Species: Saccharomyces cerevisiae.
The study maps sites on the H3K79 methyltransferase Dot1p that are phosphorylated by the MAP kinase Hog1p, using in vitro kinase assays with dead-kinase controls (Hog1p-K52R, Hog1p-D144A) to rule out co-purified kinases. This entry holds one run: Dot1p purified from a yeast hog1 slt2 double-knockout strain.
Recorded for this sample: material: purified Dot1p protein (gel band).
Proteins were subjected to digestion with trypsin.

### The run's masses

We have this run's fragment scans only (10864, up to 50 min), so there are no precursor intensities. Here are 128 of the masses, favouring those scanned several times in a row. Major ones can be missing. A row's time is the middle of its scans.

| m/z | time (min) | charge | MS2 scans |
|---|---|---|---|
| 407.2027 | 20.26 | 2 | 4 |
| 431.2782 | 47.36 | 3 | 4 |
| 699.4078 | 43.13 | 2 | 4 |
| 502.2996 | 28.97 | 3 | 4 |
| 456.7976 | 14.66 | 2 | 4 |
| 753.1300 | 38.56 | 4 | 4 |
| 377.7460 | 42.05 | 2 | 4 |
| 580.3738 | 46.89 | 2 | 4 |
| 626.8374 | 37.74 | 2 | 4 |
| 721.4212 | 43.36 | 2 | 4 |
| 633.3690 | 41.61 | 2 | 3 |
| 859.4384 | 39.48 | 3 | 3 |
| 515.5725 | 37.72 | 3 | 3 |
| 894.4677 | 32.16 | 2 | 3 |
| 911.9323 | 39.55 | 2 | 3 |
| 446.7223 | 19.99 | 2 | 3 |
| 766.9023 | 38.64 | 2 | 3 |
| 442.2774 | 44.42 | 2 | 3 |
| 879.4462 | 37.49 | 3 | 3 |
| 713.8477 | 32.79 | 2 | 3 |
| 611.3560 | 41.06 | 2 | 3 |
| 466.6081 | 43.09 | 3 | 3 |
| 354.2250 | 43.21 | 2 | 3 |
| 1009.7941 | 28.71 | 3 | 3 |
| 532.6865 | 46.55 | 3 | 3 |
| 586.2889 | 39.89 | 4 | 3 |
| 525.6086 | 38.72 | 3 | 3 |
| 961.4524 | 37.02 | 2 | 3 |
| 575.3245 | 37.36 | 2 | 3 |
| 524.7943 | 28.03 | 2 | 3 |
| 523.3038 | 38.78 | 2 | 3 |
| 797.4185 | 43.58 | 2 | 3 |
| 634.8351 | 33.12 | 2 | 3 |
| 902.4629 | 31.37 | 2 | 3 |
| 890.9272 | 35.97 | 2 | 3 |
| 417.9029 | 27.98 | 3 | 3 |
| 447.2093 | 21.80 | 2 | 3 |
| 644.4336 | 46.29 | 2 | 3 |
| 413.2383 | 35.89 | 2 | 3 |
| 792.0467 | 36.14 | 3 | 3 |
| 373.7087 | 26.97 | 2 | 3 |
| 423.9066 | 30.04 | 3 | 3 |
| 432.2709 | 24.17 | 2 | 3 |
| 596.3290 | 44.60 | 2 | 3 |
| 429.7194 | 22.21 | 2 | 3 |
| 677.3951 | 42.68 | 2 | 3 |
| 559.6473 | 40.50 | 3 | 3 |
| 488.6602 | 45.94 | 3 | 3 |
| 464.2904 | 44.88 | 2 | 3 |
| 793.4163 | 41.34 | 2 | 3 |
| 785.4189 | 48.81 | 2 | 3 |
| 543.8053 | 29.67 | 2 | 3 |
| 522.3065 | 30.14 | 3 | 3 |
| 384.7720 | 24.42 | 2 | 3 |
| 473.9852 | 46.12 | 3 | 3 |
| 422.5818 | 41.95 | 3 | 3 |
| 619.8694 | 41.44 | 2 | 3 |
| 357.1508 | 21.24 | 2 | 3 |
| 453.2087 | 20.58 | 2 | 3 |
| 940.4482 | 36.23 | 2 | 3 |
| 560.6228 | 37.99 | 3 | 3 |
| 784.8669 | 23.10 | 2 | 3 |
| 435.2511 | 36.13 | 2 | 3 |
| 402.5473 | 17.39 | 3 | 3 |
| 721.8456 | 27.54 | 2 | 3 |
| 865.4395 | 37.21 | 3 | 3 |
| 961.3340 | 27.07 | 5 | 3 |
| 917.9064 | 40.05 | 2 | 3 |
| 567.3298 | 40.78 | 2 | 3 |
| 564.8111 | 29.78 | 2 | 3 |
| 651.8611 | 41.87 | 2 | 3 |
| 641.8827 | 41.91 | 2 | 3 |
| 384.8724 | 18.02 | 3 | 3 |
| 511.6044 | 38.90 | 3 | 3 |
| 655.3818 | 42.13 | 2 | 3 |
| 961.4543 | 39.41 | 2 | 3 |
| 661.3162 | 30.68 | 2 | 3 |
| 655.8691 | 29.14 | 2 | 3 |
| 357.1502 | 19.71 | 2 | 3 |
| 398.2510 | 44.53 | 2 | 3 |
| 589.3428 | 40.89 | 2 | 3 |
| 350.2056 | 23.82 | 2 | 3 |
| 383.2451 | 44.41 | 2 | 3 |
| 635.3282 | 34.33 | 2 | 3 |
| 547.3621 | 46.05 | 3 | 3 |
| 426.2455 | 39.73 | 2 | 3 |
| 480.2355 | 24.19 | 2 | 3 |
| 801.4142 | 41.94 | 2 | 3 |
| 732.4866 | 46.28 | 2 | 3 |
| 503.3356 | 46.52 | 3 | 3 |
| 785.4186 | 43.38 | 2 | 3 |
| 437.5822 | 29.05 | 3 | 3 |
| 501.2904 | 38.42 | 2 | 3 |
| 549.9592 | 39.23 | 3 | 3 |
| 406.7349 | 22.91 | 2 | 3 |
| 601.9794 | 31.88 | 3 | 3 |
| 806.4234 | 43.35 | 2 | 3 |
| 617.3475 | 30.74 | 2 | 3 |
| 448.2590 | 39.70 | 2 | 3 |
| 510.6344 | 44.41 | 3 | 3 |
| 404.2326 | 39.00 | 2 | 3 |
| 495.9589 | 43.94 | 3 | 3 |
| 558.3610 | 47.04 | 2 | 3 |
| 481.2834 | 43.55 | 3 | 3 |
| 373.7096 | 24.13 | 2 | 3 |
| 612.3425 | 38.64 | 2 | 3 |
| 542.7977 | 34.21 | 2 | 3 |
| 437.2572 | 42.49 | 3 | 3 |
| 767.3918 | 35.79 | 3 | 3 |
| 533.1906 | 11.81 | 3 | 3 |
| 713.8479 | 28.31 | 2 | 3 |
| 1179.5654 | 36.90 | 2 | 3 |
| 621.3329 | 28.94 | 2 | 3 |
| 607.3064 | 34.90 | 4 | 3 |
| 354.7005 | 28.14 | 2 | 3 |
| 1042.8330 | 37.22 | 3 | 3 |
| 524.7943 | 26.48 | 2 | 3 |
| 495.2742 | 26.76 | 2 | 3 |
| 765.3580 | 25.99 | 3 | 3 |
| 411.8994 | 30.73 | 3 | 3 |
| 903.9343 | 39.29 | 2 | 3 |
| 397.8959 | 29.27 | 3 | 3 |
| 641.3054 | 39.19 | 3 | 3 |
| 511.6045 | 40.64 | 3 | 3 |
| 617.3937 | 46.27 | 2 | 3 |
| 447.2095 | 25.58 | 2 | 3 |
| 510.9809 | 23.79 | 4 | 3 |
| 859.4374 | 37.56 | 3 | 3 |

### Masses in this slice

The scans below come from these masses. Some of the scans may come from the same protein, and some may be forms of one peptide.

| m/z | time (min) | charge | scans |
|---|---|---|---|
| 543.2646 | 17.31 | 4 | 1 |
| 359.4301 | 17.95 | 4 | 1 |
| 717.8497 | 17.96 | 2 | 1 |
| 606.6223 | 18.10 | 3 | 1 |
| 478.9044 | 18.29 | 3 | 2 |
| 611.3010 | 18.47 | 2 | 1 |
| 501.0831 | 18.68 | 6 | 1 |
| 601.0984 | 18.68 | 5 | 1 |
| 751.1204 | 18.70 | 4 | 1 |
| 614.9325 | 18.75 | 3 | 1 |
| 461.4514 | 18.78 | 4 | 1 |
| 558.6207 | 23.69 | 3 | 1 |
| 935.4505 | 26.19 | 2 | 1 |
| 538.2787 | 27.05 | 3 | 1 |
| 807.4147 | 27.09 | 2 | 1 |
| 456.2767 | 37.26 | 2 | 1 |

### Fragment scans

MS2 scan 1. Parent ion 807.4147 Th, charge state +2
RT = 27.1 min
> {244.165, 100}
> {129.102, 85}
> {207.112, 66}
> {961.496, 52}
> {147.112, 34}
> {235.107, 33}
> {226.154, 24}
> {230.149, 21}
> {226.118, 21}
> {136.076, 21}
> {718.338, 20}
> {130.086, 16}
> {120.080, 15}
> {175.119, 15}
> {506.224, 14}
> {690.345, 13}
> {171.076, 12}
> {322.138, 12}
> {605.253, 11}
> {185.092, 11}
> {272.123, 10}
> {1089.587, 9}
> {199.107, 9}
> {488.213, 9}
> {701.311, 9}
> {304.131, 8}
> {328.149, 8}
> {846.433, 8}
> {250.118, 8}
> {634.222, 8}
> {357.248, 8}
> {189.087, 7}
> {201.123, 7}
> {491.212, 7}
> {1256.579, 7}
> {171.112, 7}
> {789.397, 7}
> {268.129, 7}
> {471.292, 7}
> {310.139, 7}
Proposed peptides:
#1 SFSTTKPTEYNLPK with an M+1 precursor [0.99]
Assignments: 147.112 (y1), 244.165 (y2), 357.248 (y3), 471.292 (y4), 961.496 (y8), 1089.587 (y9), 235.107 (b2), 322.138 (b3), 1256.579 (b11), 129.102 (y1-H2O), 130.086 (y1-NH3), 226.154 (y2-H2O), 846.433 (y7-H2O), 304.131 (b3-H2O), 506.224 (b5-H2O), 207.112 (a2), 171.076 (int(ST-H2O)), 171.112 (int(PT-CO)), 189.087 (int(ST)), 199.107 (int(PT)), 230.149 (int(TK)), 310.139 (int(PTE-H2O)), 328.149 (int(PTE)), 491.212 (int(PTEY)), 605.253 (int(PTEYN)), 718.338 (int(PTEYNL)), 120.080 (imm F), 136.076 (imm Y)

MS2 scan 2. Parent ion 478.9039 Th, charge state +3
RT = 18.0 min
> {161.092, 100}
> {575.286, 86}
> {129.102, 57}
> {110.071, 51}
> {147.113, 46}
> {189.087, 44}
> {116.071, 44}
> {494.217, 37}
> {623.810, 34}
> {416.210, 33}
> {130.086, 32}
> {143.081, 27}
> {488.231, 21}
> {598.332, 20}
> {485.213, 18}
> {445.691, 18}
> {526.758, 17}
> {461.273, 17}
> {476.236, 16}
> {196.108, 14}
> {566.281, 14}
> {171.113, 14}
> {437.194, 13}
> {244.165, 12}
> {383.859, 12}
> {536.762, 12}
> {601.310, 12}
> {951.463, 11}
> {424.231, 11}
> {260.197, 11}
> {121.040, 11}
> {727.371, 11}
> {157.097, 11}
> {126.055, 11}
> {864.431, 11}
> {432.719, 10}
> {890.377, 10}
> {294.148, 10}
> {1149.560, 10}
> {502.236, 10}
Proposed peptides:
#1 TSPPTSHEHSNIK [0.99]
Assignments: 147.113 (y1), 260.197 (y2), 461.273 (y4), 598.332 (y5), 727.371 (y6), 864.431 (y7), 432.719 (y7++), 951.463 (y8), 476.236 (y8++), 526.758 (y9++), 1149.560 (y10), 575.286 (y10++), 383.859 (y10+++), 623.810 (y11++), 416.210 (y11+++), 189.087 (b2), 129.102 (y1-H2O), 130.086 (y1-NH3), 566.281 (y10-H2O++), 161.092 (a2), 110.071 (imm H)

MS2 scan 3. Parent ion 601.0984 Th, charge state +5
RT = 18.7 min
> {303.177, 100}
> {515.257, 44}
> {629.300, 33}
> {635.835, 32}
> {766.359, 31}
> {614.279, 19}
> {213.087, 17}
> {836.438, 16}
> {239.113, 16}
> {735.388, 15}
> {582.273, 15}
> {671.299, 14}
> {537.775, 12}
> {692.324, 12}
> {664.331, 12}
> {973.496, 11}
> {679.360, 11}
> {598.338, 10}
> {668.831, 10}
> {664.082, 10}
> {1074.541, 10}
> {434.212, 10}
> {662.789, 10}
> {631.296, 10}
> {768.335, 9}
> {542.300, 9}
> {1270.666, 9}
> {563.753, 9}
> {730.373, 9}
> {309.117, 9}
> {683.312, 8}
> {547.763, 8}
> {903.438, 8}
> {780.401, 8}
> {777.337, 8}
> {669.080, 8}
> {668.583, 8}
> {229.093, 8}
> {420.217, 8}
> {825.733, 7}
Proposed peptides:
#1 AATSPVTHTHGHSSATTSPVTHTHGHASVK [0.90]
Assignments: 598.338 (y6), 735.388 (y7), 836.438 (y8), 973.496 (y9), 1074.541 (y10), 537.775 (y10++), 1270.666 (y12), 635.835 (y12++), 679.360 (y13++), 780.401 (y15++), 825.733 (y24+++)

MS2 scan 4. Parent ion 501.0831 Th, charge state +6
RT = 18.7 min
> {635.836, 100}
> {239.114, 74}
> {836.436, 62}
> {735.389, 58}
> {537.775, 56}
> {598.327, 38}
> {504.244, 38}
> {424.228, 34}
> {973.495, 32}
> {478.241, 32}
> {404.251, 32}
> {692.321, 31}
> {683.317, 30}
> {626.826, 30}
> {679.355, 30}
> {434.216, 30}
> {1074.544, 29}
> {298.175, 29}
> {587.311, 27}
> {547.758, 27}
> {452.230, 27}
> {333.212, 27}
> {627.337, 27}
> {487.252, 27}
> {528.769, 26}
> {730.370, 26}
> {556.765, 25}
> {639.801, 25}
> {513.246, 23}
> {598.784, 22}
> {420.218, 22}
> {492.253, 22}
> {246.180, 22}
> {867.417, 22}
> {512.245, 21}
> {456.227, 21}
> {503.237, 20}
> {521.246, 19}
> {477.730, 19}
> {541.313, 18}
The same neutral mass as scan 3, in a different charge state and at about the same time. Shared peaks include scan 3's y6, y7, y8, y9, y10, y10++, y12++ and y13++.
Proposed peptides:
#1 AATSPVTHTHGHSSATTSPVTHTHGHASVK [0.90]
Assignments: 246.180 (y2), 333.212 (y3), 404.251 (y4), 541.313 (y5), 598.327 (y6), 735.389 (y7), 836.436 (y8), 973.495 (y9), 487.252 (y9++), 1074.544 (y10), 537.775 (y10++), 587.311 (y11++), 635.836 (y12++), 424.228 (y12+++), 679.355 (y13++), 478.241 (y9-H2O++), 528.769 (y10-H2O++), 626.826 (y12-H2O++), 239.114 (int(TH)), 298.175 (int(PVT))

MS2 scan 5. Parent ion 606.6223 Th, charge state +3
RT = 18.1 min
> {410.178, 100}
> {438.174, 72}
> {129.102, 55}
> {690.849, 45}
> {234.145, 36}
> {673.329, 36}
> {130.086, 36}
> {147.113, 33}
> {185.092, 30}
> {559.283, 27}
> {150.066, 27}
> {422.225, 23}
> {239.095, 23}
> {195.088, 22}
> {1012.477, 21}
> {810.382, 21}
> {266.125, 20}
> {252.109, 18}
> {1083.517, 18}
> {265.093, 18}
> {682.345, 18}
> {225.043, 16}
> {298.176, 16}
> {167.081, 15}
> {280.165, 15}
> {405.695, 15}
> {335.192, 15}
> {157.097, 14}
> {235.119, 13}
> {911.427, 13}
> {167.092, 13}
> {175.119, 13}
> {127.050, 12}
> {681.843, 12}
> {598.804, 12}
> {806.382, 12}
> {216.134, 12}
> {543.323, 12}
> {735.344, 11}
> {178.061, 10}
Proposed peptides:
#1 GDAGHPSIATTHNHSTSK [0.99]
Assignments: 147.113 (y1), 234.145 (y2), 335.192 (y3), 422.225 (y4), 559.283 (y5), 673.329 (y6), 810.382 (y7), 405.695 (y7++), 911.427 (y8), 1012.477 (y9), 1083.517 (y10), 598.804 (y11++), 690.849 (y13++), 438.174 (b5), 735.344 (b8), 806.382 (b9), 129.102 (y1-H2O), 130.086 (y1-NH3), 216.134 (y2-H2O), 681.843 (y13-H2O++), 410.178 (a5), 157.097 (int(PS-CO)), 167.081 (int(PS-H2O)), 167.092 (int(GH-CO)), 185.092 (int(PS)), 195.088 (int(GH)), 235.119 (int(HP)), 252.109 (int(HN)), 266.125 (int(AGH)), 280.165 (int(PSI-H2O)), 298.176 (int(PSI)), 682.345 (y13-H2O++ iso1)

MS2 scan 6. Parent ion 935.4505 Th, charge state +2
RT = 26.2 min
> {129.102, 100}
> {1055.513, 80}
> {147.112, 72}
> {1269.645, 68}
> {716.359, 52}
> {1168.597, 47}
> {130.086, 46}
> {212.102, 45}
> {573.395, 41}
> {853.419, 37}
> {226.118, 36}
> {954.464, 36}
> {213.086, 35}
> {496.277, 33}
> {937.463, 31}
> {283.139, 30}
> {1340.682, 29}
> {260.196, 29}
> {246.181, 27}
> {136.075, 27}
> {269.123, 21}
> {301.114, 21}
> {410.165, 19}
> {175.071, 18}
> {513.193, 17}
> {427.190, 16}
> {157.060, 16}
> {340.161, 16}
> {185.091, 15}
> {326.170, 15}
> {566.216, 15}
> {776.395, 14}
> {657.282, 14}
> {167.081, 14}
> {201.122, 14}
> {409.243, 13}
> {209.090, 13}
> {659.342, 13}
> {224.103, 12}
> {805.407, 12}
Proposed peptides:
#1 SSSGPNATITTHGYSYVK [0.99]
Assignments: 147.112 (y1), 246.181 (y2), 409.243 (y3), 496.277 (y4), 659.342 (y5), 716.359 (y6), 853.419 (y7), 954.464 (y8), 1055.513 (y9), 1168.597 (y10), 1269.645 (y11), 1340.682 (y12), 776.395 (y14++), 175.071 (b2), 129.102 (y1-H2O), 130.086 (y1-NH3), 157.060 (b2-H2O), 301.114 (b4-H2O), 513.193 (b6-NH3), 212.102 (int(PN)), 269.123 (int(GPN)), 283.139 (int(PNA)), 340.161 (int(TTH)), 136.075 (imm Y)

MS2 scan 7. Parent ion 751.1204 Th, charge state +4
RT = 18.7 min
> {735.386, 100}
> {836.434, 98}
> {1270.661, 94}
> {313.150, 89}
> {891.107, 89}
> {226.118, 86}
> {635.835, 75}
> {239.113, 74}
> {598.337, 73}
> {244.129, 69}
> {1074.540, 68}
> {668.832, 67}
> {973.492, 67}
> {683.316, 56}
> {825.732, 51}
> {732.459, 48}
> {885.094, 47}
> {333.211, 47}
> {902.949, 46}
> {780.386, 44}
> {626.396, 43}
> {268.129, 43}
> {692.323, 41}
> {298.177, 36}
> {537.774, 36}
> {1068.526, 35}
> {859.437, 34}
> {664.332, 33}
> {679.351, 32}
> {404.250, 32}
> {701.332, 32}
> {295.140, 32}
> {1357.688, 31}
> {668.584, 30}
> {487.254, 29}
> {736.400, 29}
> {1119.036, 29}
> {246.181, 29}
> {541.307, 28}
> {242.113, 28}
Same neutral mass as scan 4, at another charge and at about the same time. The peaks in common include scan 4's y7, y8, y9, y9++, y10, y10++, y12++ and y13++.
Proposed peptides:
#1 AATSPVTHTHGHSSATTSPVTHTHGHASVK [0.99]
Assignments: 246.181 (y2), 333.211 (y3), 404.250 (y4), 541.307 (y5), 598.337 (y6), 735.386 (y7), 836.434 (y8), 973.492 (y9), 487.254 (y9++), 1074.540 (y10), 537.774 (y10++), 1270.661 (y12), 635.835 (y12++), 1357.688 (y13), 679.351 (y13++), 780.386 (y15++), 859.437 (y17++), 902.949 (y18++), 1068.526 (y21++), 1119.036 (y22++), 825.732 (y24+++), 891.107 (y26+++), 244.129 (b3), 226.118 (b3-H2O), 313.150 (b4-H2O), 239.113 (int(TH)), 298.177 (int(PVT))

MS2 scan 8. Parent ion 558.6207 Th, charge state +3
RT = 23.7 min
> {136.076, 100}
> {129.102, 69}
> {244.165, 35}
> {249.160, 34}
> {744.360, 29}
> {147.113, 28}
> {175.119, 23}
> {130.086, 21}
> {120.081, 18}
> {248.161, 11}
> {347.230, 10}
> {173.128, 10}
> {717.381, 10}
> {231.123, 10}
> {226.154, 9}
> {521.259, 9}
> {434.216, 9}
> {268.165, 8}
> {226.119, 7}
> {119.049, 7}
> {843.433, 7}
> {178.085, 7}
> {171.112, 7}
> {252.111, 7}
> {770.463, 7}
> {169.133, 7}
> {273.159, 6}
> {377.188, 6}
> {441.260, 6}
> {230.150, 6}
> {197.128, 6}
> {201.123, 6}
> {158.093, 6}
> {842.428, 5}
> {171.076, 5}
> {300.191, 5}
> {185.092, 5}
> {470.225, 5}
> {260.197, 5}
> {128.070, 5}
Proposed peptides:
#1 RANVTSDVNPVSADTK [0.99]
Assignments: 147.113 (y1), 248.161 (y2), 434.216 (y4), 521.259 (y5), 717.381 (y7), 441.260 (b4), 744.360 (b7), 843.433 (b8), 129.102 (y1-H2O), 130.086 (y1-NH3), 230.150 (y2-H2O), 470.225 (int(PVSAD))

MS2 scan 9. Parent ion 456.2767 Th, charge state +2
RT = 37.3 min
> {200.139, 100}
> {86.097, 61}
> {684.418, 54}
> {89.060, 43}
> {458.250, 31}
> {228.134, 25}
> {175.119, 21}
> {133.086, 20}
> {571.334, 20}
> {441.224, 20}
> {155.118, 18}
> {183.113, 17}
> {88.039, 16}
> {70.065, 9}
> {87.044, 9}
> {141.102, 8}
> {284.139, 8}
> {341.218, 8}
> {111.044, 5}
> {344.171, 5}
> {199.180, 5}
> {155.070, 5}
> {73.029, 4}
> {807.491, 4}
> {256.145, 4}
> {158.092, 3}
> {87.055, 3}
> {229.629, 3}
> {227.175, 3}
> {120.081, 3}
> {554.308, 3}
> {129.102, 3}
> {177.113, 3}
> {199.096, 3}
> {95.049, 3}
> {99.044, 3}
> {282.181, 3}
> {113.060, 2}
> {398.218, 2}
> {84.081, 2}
Proposed peptides:
#1 NILLPWR [0.98]
Assignments: 175.119 (y1), 458.250 (y3), 571.334 (y4), 684.418 (y5), 228.134 (b2), 341.218 (b3), 158.092 (y1-NH3), 344.171 (y2-NH3), 441.224 (y3-NH3), 554.308 (y4-NH3), 87.055 (a1), 200.139 (a2), 199.180 (int(IL-CO)), 227.175 (int(IL)), 256.145 (int(PW-CO)), 284.139 (int(PW)), 70.065 (imm P), 86.097 (imm L/I)

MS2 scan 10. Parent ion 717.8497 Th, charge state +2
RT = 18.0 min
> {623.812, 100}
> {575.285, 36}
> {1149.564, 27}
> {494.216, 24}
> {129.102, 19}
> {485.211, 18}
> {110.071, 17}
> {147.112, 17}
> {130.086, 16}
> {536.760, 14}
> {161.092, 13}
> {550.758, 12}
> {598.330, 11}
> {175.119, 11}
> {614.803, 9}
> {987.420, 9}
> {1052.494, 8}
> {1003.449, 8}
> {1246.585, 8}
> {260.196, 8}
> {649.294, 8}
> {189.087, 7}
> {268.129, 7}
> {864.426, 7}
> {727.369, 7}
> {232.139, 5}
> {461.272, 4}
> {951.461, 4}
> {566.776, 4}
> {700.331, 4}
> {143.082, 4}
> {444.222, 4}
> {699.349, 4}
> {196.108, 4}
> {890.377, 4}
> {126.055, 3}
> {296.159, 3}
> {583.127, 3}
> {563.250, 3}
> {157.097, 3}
The same neutral mass as scan 2, at another charge and at about the same time. The peaks in common include scan 2's y4, y5, y6, y7, y8, y10, y10++ and y11++.
Proposed peptides:
#1 TSPPTSHEHSNIK [0.99]
Assignments: 147.112 (y1), 260.196 (y2), 461.272 (y4), 598.330 (y5), 727.369 (y6), 864.426 (y7), 951.461 (y8), 1149.564 (y10), 575.285 (y10++), 623.812 (y11++), 189.087 (b2), 129.102 (y1-H2O), 130.086 (y1-NH3), 566.776 (y10-NH3++), 614.803 (y11-H2O++), 268.129 (b3-H2O), 161.092 (a2), 296.159 (int(PPT)), 649.294 (int(PPTSHE)), 110.071 (imm H)

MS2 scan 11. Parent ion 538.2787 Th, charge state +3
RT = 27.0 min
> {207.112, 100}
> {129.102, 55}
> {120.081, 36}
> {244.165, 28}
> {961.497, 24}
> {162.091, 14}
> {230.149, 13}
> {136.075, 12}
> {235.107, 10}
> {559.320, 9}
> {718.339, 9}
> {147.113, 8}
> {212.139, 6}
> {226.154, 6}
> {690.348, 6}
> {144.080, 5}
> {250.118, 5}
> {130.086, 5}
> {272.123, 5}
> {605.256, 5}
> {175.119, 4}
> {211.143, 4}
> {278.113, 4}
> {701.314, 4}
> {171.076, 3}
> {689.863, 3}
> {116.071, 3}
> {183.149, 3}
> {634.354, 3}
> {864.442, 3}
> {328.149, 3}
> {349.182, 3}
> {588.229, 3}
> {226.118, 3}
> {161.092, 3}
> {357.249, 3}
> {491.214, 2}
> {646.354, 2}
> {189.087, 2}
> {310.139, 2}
Proposed peptides:
#1 SFSTTKPTEYNLPK [0.99]
Assignments: 147.113 (y1), 244.165 (y2), 357.249 (y3), 634.354 (y5), 864.442 (y7), 961.497 (y8), 689.863 (y12++), 235.107 (b2), 129.102 (y1-H2O), 130.086 (y1-NH3), 226.154 (y2-H2O), 207.112 (a2), 161.092 (int(ST-CO)), 171.076 (int(ST-H2O)), 183.149 (int(LP-CO)), 189.087 (int(ST)), 211.143 (int(LP)), 212.139 (int(TK-H2O)), 230.149 (int(TK)), 250.118 (int(YN-CO)), 278.113 (int(YN)), 310.139 (int(PTE-H2O)), 328.149 (int(PTE)), 491.214 (int(PTEY)), 605.256 (int(PTEYN)), 718.339 (int(PTEYNL)), 120.081 (imm F), 136.075 (imm Y)

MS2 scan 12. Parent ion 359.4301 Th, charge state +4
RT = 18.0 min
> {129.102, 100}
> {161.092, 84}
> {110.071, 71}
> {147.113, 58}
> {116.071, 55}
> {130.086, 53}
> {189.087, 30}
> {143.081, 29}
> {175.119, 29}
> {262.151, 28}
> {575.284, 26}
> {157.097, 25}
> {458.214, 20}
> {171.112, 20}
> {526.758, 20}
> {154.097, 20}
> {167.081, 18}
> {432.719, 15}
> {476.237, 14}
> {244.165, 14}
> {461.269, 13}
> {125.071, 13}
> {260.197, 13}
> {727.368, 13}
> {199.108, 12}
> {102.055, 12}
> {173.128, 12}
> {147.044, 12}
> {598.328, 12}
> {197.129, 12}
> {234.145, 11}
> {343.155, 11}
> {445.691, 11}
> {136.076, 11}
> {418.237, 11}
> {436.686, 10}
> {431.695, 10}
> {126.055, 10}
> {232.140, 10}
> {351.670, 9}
The same neutral mass as scan 2, at another charge and at about the same time. The peaks in common include scan 2's y2, y4, y5, y6, y7++, y8++, y9++ and y10++.
Proposed peptides:
#1 TSPPTSHEHSNIK [0.99]
Assignments: 147.113 (y1), 260.197 (y2), 461.269 (y4), 598.328 (y5), 727.368 (y6), 432.719 (y7++), 476.237 (y8++), 526.758 (y9++), 575.284 (y10++), 189.087 (b2), 129.102 (y1-H2O), 130.086 (y1-NH3), 161.092 (a2), 171.112 (int(PT-CO)), 199.108 (int(PT)), 102.055 (imm E), 110.071 (imm H)

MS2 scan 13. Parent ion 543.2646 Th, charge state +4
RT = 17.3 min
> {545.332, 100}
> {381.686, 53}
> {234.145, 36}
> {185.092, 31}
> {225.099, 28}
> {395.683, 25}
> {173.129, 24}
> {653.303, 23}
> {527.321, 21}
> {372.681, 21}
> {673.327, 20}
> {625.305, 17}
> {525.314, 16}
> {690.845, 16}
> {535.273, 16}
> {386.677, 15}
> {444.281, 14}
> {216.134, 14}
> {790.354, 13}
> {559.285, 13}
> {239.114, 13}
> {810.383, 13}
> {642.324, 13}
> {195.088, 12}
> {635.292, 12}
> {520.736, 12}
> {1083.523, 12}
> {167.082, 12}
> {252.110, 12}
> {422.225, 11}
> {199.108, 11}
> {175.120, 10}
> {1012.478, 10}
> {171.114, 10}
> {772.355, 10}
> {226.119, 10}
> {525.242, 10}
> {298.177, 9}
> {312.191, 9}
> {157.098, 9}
Against scan 5, the neutral mass is about 352.18 Da heavier. Shared peaks include that scan's y2, y4, y5, y6, y7, y9, y10 and y13++. Shifted by that mass: scan 5's b5 to 790.354 (b8 here).
Proposed peptides:
#1 HSKGDAGHPSIATTHNHSTSK [0.99]
Assignments: 234.145 (y2), 422.225 (y4), 559.285 (y5), 673.327 (y6), 810.383 (y7), 1012.478 (y9), 1083.523 (y10), 642.324 (y12++), 690.845 (y13++), 225.099 (b2), 525.242 (b5), 653.303 (b7), 790.354 (b8), 395.683 (b8++), 216.134 (y2-H2O), 635.292 (b7-H2O), 772.355 (b8-H2O), 386.677 (b8-H2O++), 625.305 (a7), 298.177 (int(PSI))

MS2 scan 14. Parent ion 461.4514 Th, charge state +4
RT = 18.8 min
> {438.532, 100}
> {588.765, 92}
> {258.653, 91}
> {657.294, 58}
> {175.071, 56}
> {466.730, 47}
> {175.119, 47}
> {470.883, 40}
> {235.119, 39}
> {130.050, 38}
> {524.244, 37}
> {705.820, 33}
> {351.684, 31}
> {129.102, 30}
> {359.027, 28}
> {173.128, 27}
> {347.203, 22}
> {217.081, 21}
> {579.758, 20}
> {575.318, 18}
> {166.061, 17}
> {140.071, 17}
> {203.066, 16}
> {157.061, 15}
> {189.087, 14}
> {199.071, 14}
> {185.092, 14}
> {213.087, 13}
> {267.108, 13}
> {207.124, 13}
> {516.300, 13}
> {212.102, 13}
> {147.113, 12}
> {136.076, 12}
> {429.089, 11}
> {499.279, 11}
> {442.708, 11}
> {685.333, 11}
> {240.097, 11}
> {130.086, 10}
Proposed peptides:
#1 DSETPHEDTEADANRR [0.99]
Assignments: 175.119 (y1), 516.300 (y4), 258.653 (y4++), 351.684 (y6++), 466.730 (y8++), 524.244 (y9++), 588.765 (y10++), 657.294 (y11++), 438.532 (y11+++), 705.820 (y12++), 470.883 (y12+++), 203.066 (b2), 685.333 (y6-NH3), 579.758 (y10-H2O++), 175.071 (a2), 189.087 (int(SE-CO)), 199.071 (int(SE-H2O)), 207.124 (int(PH-CO)), 217.081 (int(SE)), 235.119 (int(PH)), 267.108 (int(HE))

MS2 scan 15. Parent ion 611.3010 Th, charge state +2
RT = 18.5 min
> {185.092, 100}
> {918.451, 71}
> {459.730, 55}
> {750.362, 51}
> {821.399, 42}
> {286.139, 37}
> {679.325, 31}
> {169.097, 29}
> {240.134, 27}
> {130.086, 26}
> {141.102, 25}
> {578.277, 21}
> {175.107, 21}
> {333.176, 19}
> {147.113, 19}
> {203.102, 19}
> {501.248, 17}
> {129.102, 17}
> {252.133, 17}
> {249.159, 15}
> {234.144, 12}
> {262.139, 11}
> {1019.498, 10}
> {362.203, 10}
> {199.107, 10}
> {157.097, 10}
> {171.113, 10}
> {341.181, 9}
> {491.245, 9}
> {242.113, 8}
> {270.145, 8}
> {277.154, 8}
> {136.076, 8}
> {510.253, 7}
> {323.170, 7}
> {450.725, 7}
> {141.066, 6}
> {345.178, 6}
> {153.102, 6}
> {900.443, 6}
Proposed peptides:
#1 TTTPAATSEQSK [0.99]
Assignments: 147.113 (y1), 234.144 (y2), 362.203 (y3), 491.245 (y4), 578.277 (y5), 679.325 (y6), 750.362 (y7), 821.399 (y8), 918.451 (y9), 459.730 (y9++), 1019.498 (y10), 510.253 (y10++), 203.102 (b2), 129.102 (y1-H2O), 130.086 (y1-NH3), 345.178 (y3-NH3), 900.443 (y9-H2O), 450.725 (y9-H2O++), 501.248 (y10-H2O++), 185.092 (b2-H2O), 286.139 (b3-H2O), 175.107 (a2), 141.102 (int(PA-CO)), 169.097 (int(PA)), 171.113 (int(TP-CO)), 199.107 (int(TP)), 240.134 (int(PAA)), 252.133 (int(TPA-H2O)), 270.145 (int(TPA)), 341.181 (int(TPAA))

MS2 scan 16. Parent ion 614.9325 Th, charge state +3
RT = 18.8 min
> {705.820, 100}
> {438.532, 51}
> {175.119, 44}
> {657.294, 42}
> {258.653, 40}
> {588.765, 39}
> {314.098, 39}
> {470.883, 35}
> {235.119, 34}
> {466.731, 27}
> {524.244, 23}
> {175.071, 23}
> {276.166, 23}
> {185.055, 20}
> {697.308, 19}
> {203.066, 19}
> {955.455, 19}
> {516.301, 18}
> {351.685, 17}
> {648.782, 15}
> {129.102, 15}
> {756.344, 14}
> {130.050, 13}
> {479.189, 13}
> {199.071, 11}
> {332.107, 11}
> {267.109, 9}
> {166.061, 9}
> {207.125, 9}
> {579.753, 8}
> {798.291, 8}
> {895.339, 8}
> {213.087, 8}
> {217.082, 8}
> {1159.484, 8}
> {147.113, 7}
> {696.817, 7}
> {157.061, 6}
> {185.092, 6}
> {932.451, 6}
Same neutral mass as scan 14, at another charge and at about the same time. Recurring here: that scan's y4, y4++, y6++, y8++, y9++, y10++, y11++ and y12++.
Proposed peptides:
#1 DSETPHEDTEADANRR [0.99]
Assignments: 175.119 (y1), 516.301 (y4), 258.653 (y4++), 351.685 (y6++), 932.451 (y8), 466.731 (y8++), 524.244 (y9++), 588.765 (y10++), 657.294 (y11++), 705.820 (y12++), 756.344 (y13++), 203.066 (b2), 332.107 (b3), 579.753 (y10-H2O++), 648.782 (y11-NH3++), 696.817 (y12-H2O++), 697.308 (y12-NH3++), 185.055 (b2-H2O), 314.098 (b3-H2O), 175.071 (a2), 199.071 (int(SE-H2O)), 207.125 (int(PH-CO)), 217.082 (int(SE)), 235.119 (int(PH)), 267.109 (int(HE)), 479.189 (int(PHED))

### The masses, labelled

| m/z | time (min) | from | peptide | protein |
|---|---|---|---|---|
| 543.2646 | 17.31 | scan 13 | HSKGDAGHPSIATTHNHSTSK | HBT1 |
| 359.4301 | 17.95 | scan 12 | TSPPTSHEHSNIK | HBT1 |
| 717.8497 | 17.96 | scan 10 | TSPPTSHEHSNIK | HBT1 |
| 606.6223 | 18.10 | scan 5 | GDAGHPSIATTHNHSTSK | HBT1 |
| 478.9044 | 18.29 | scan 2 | TSPPTSHEHSNIK | HBT1 |
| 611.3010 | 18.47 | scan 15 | TTTPAATSEQSK | HBT1 |
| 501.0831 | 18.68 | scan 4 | AATSPVTHTHGHSSATTSPVTHTHGHASVK | HBT1 |
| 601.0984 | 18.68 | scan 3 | AATSPVTHTHGHSSATTSPVTHTHGHASVK | HBT1 |
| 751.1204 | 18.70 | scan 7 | AATSPVTHTHGHSSATTSPVTHTHGHASVK | HBT1 |
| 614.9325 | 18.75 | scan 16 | DSETPHEDTEADANRR | HBT1 |
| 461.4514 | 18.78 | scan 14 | DSETPHEDTEADANRR | HBT1 |
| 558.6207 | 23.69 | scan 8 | RANVTSDVNPVSADTK | HBT1 |
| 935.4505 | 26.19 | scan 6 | SSSGPNATITTHGYSYVK | HBT1 |
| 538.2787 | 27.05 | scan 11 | SFSTTKPTEYNLPK | HBT1 |
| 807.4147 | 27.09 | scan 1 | SFSTTKPTEYNLPK with an M+1 precursor | HBT1 |
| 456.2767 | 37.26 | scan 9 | NILLPWR | HBT1 |

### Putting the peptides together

- Scans 1, 2, 3, 4, 5, 6, 7, 8, 9, 10, 11, 12, 13, 14, 15 and 16: 10 peptides of Protein HBT1 (HBT1, Q07653). These scans cover residues 41-54, 70-76, 82-142, 145-157 and 165-215 of its 1046 residues.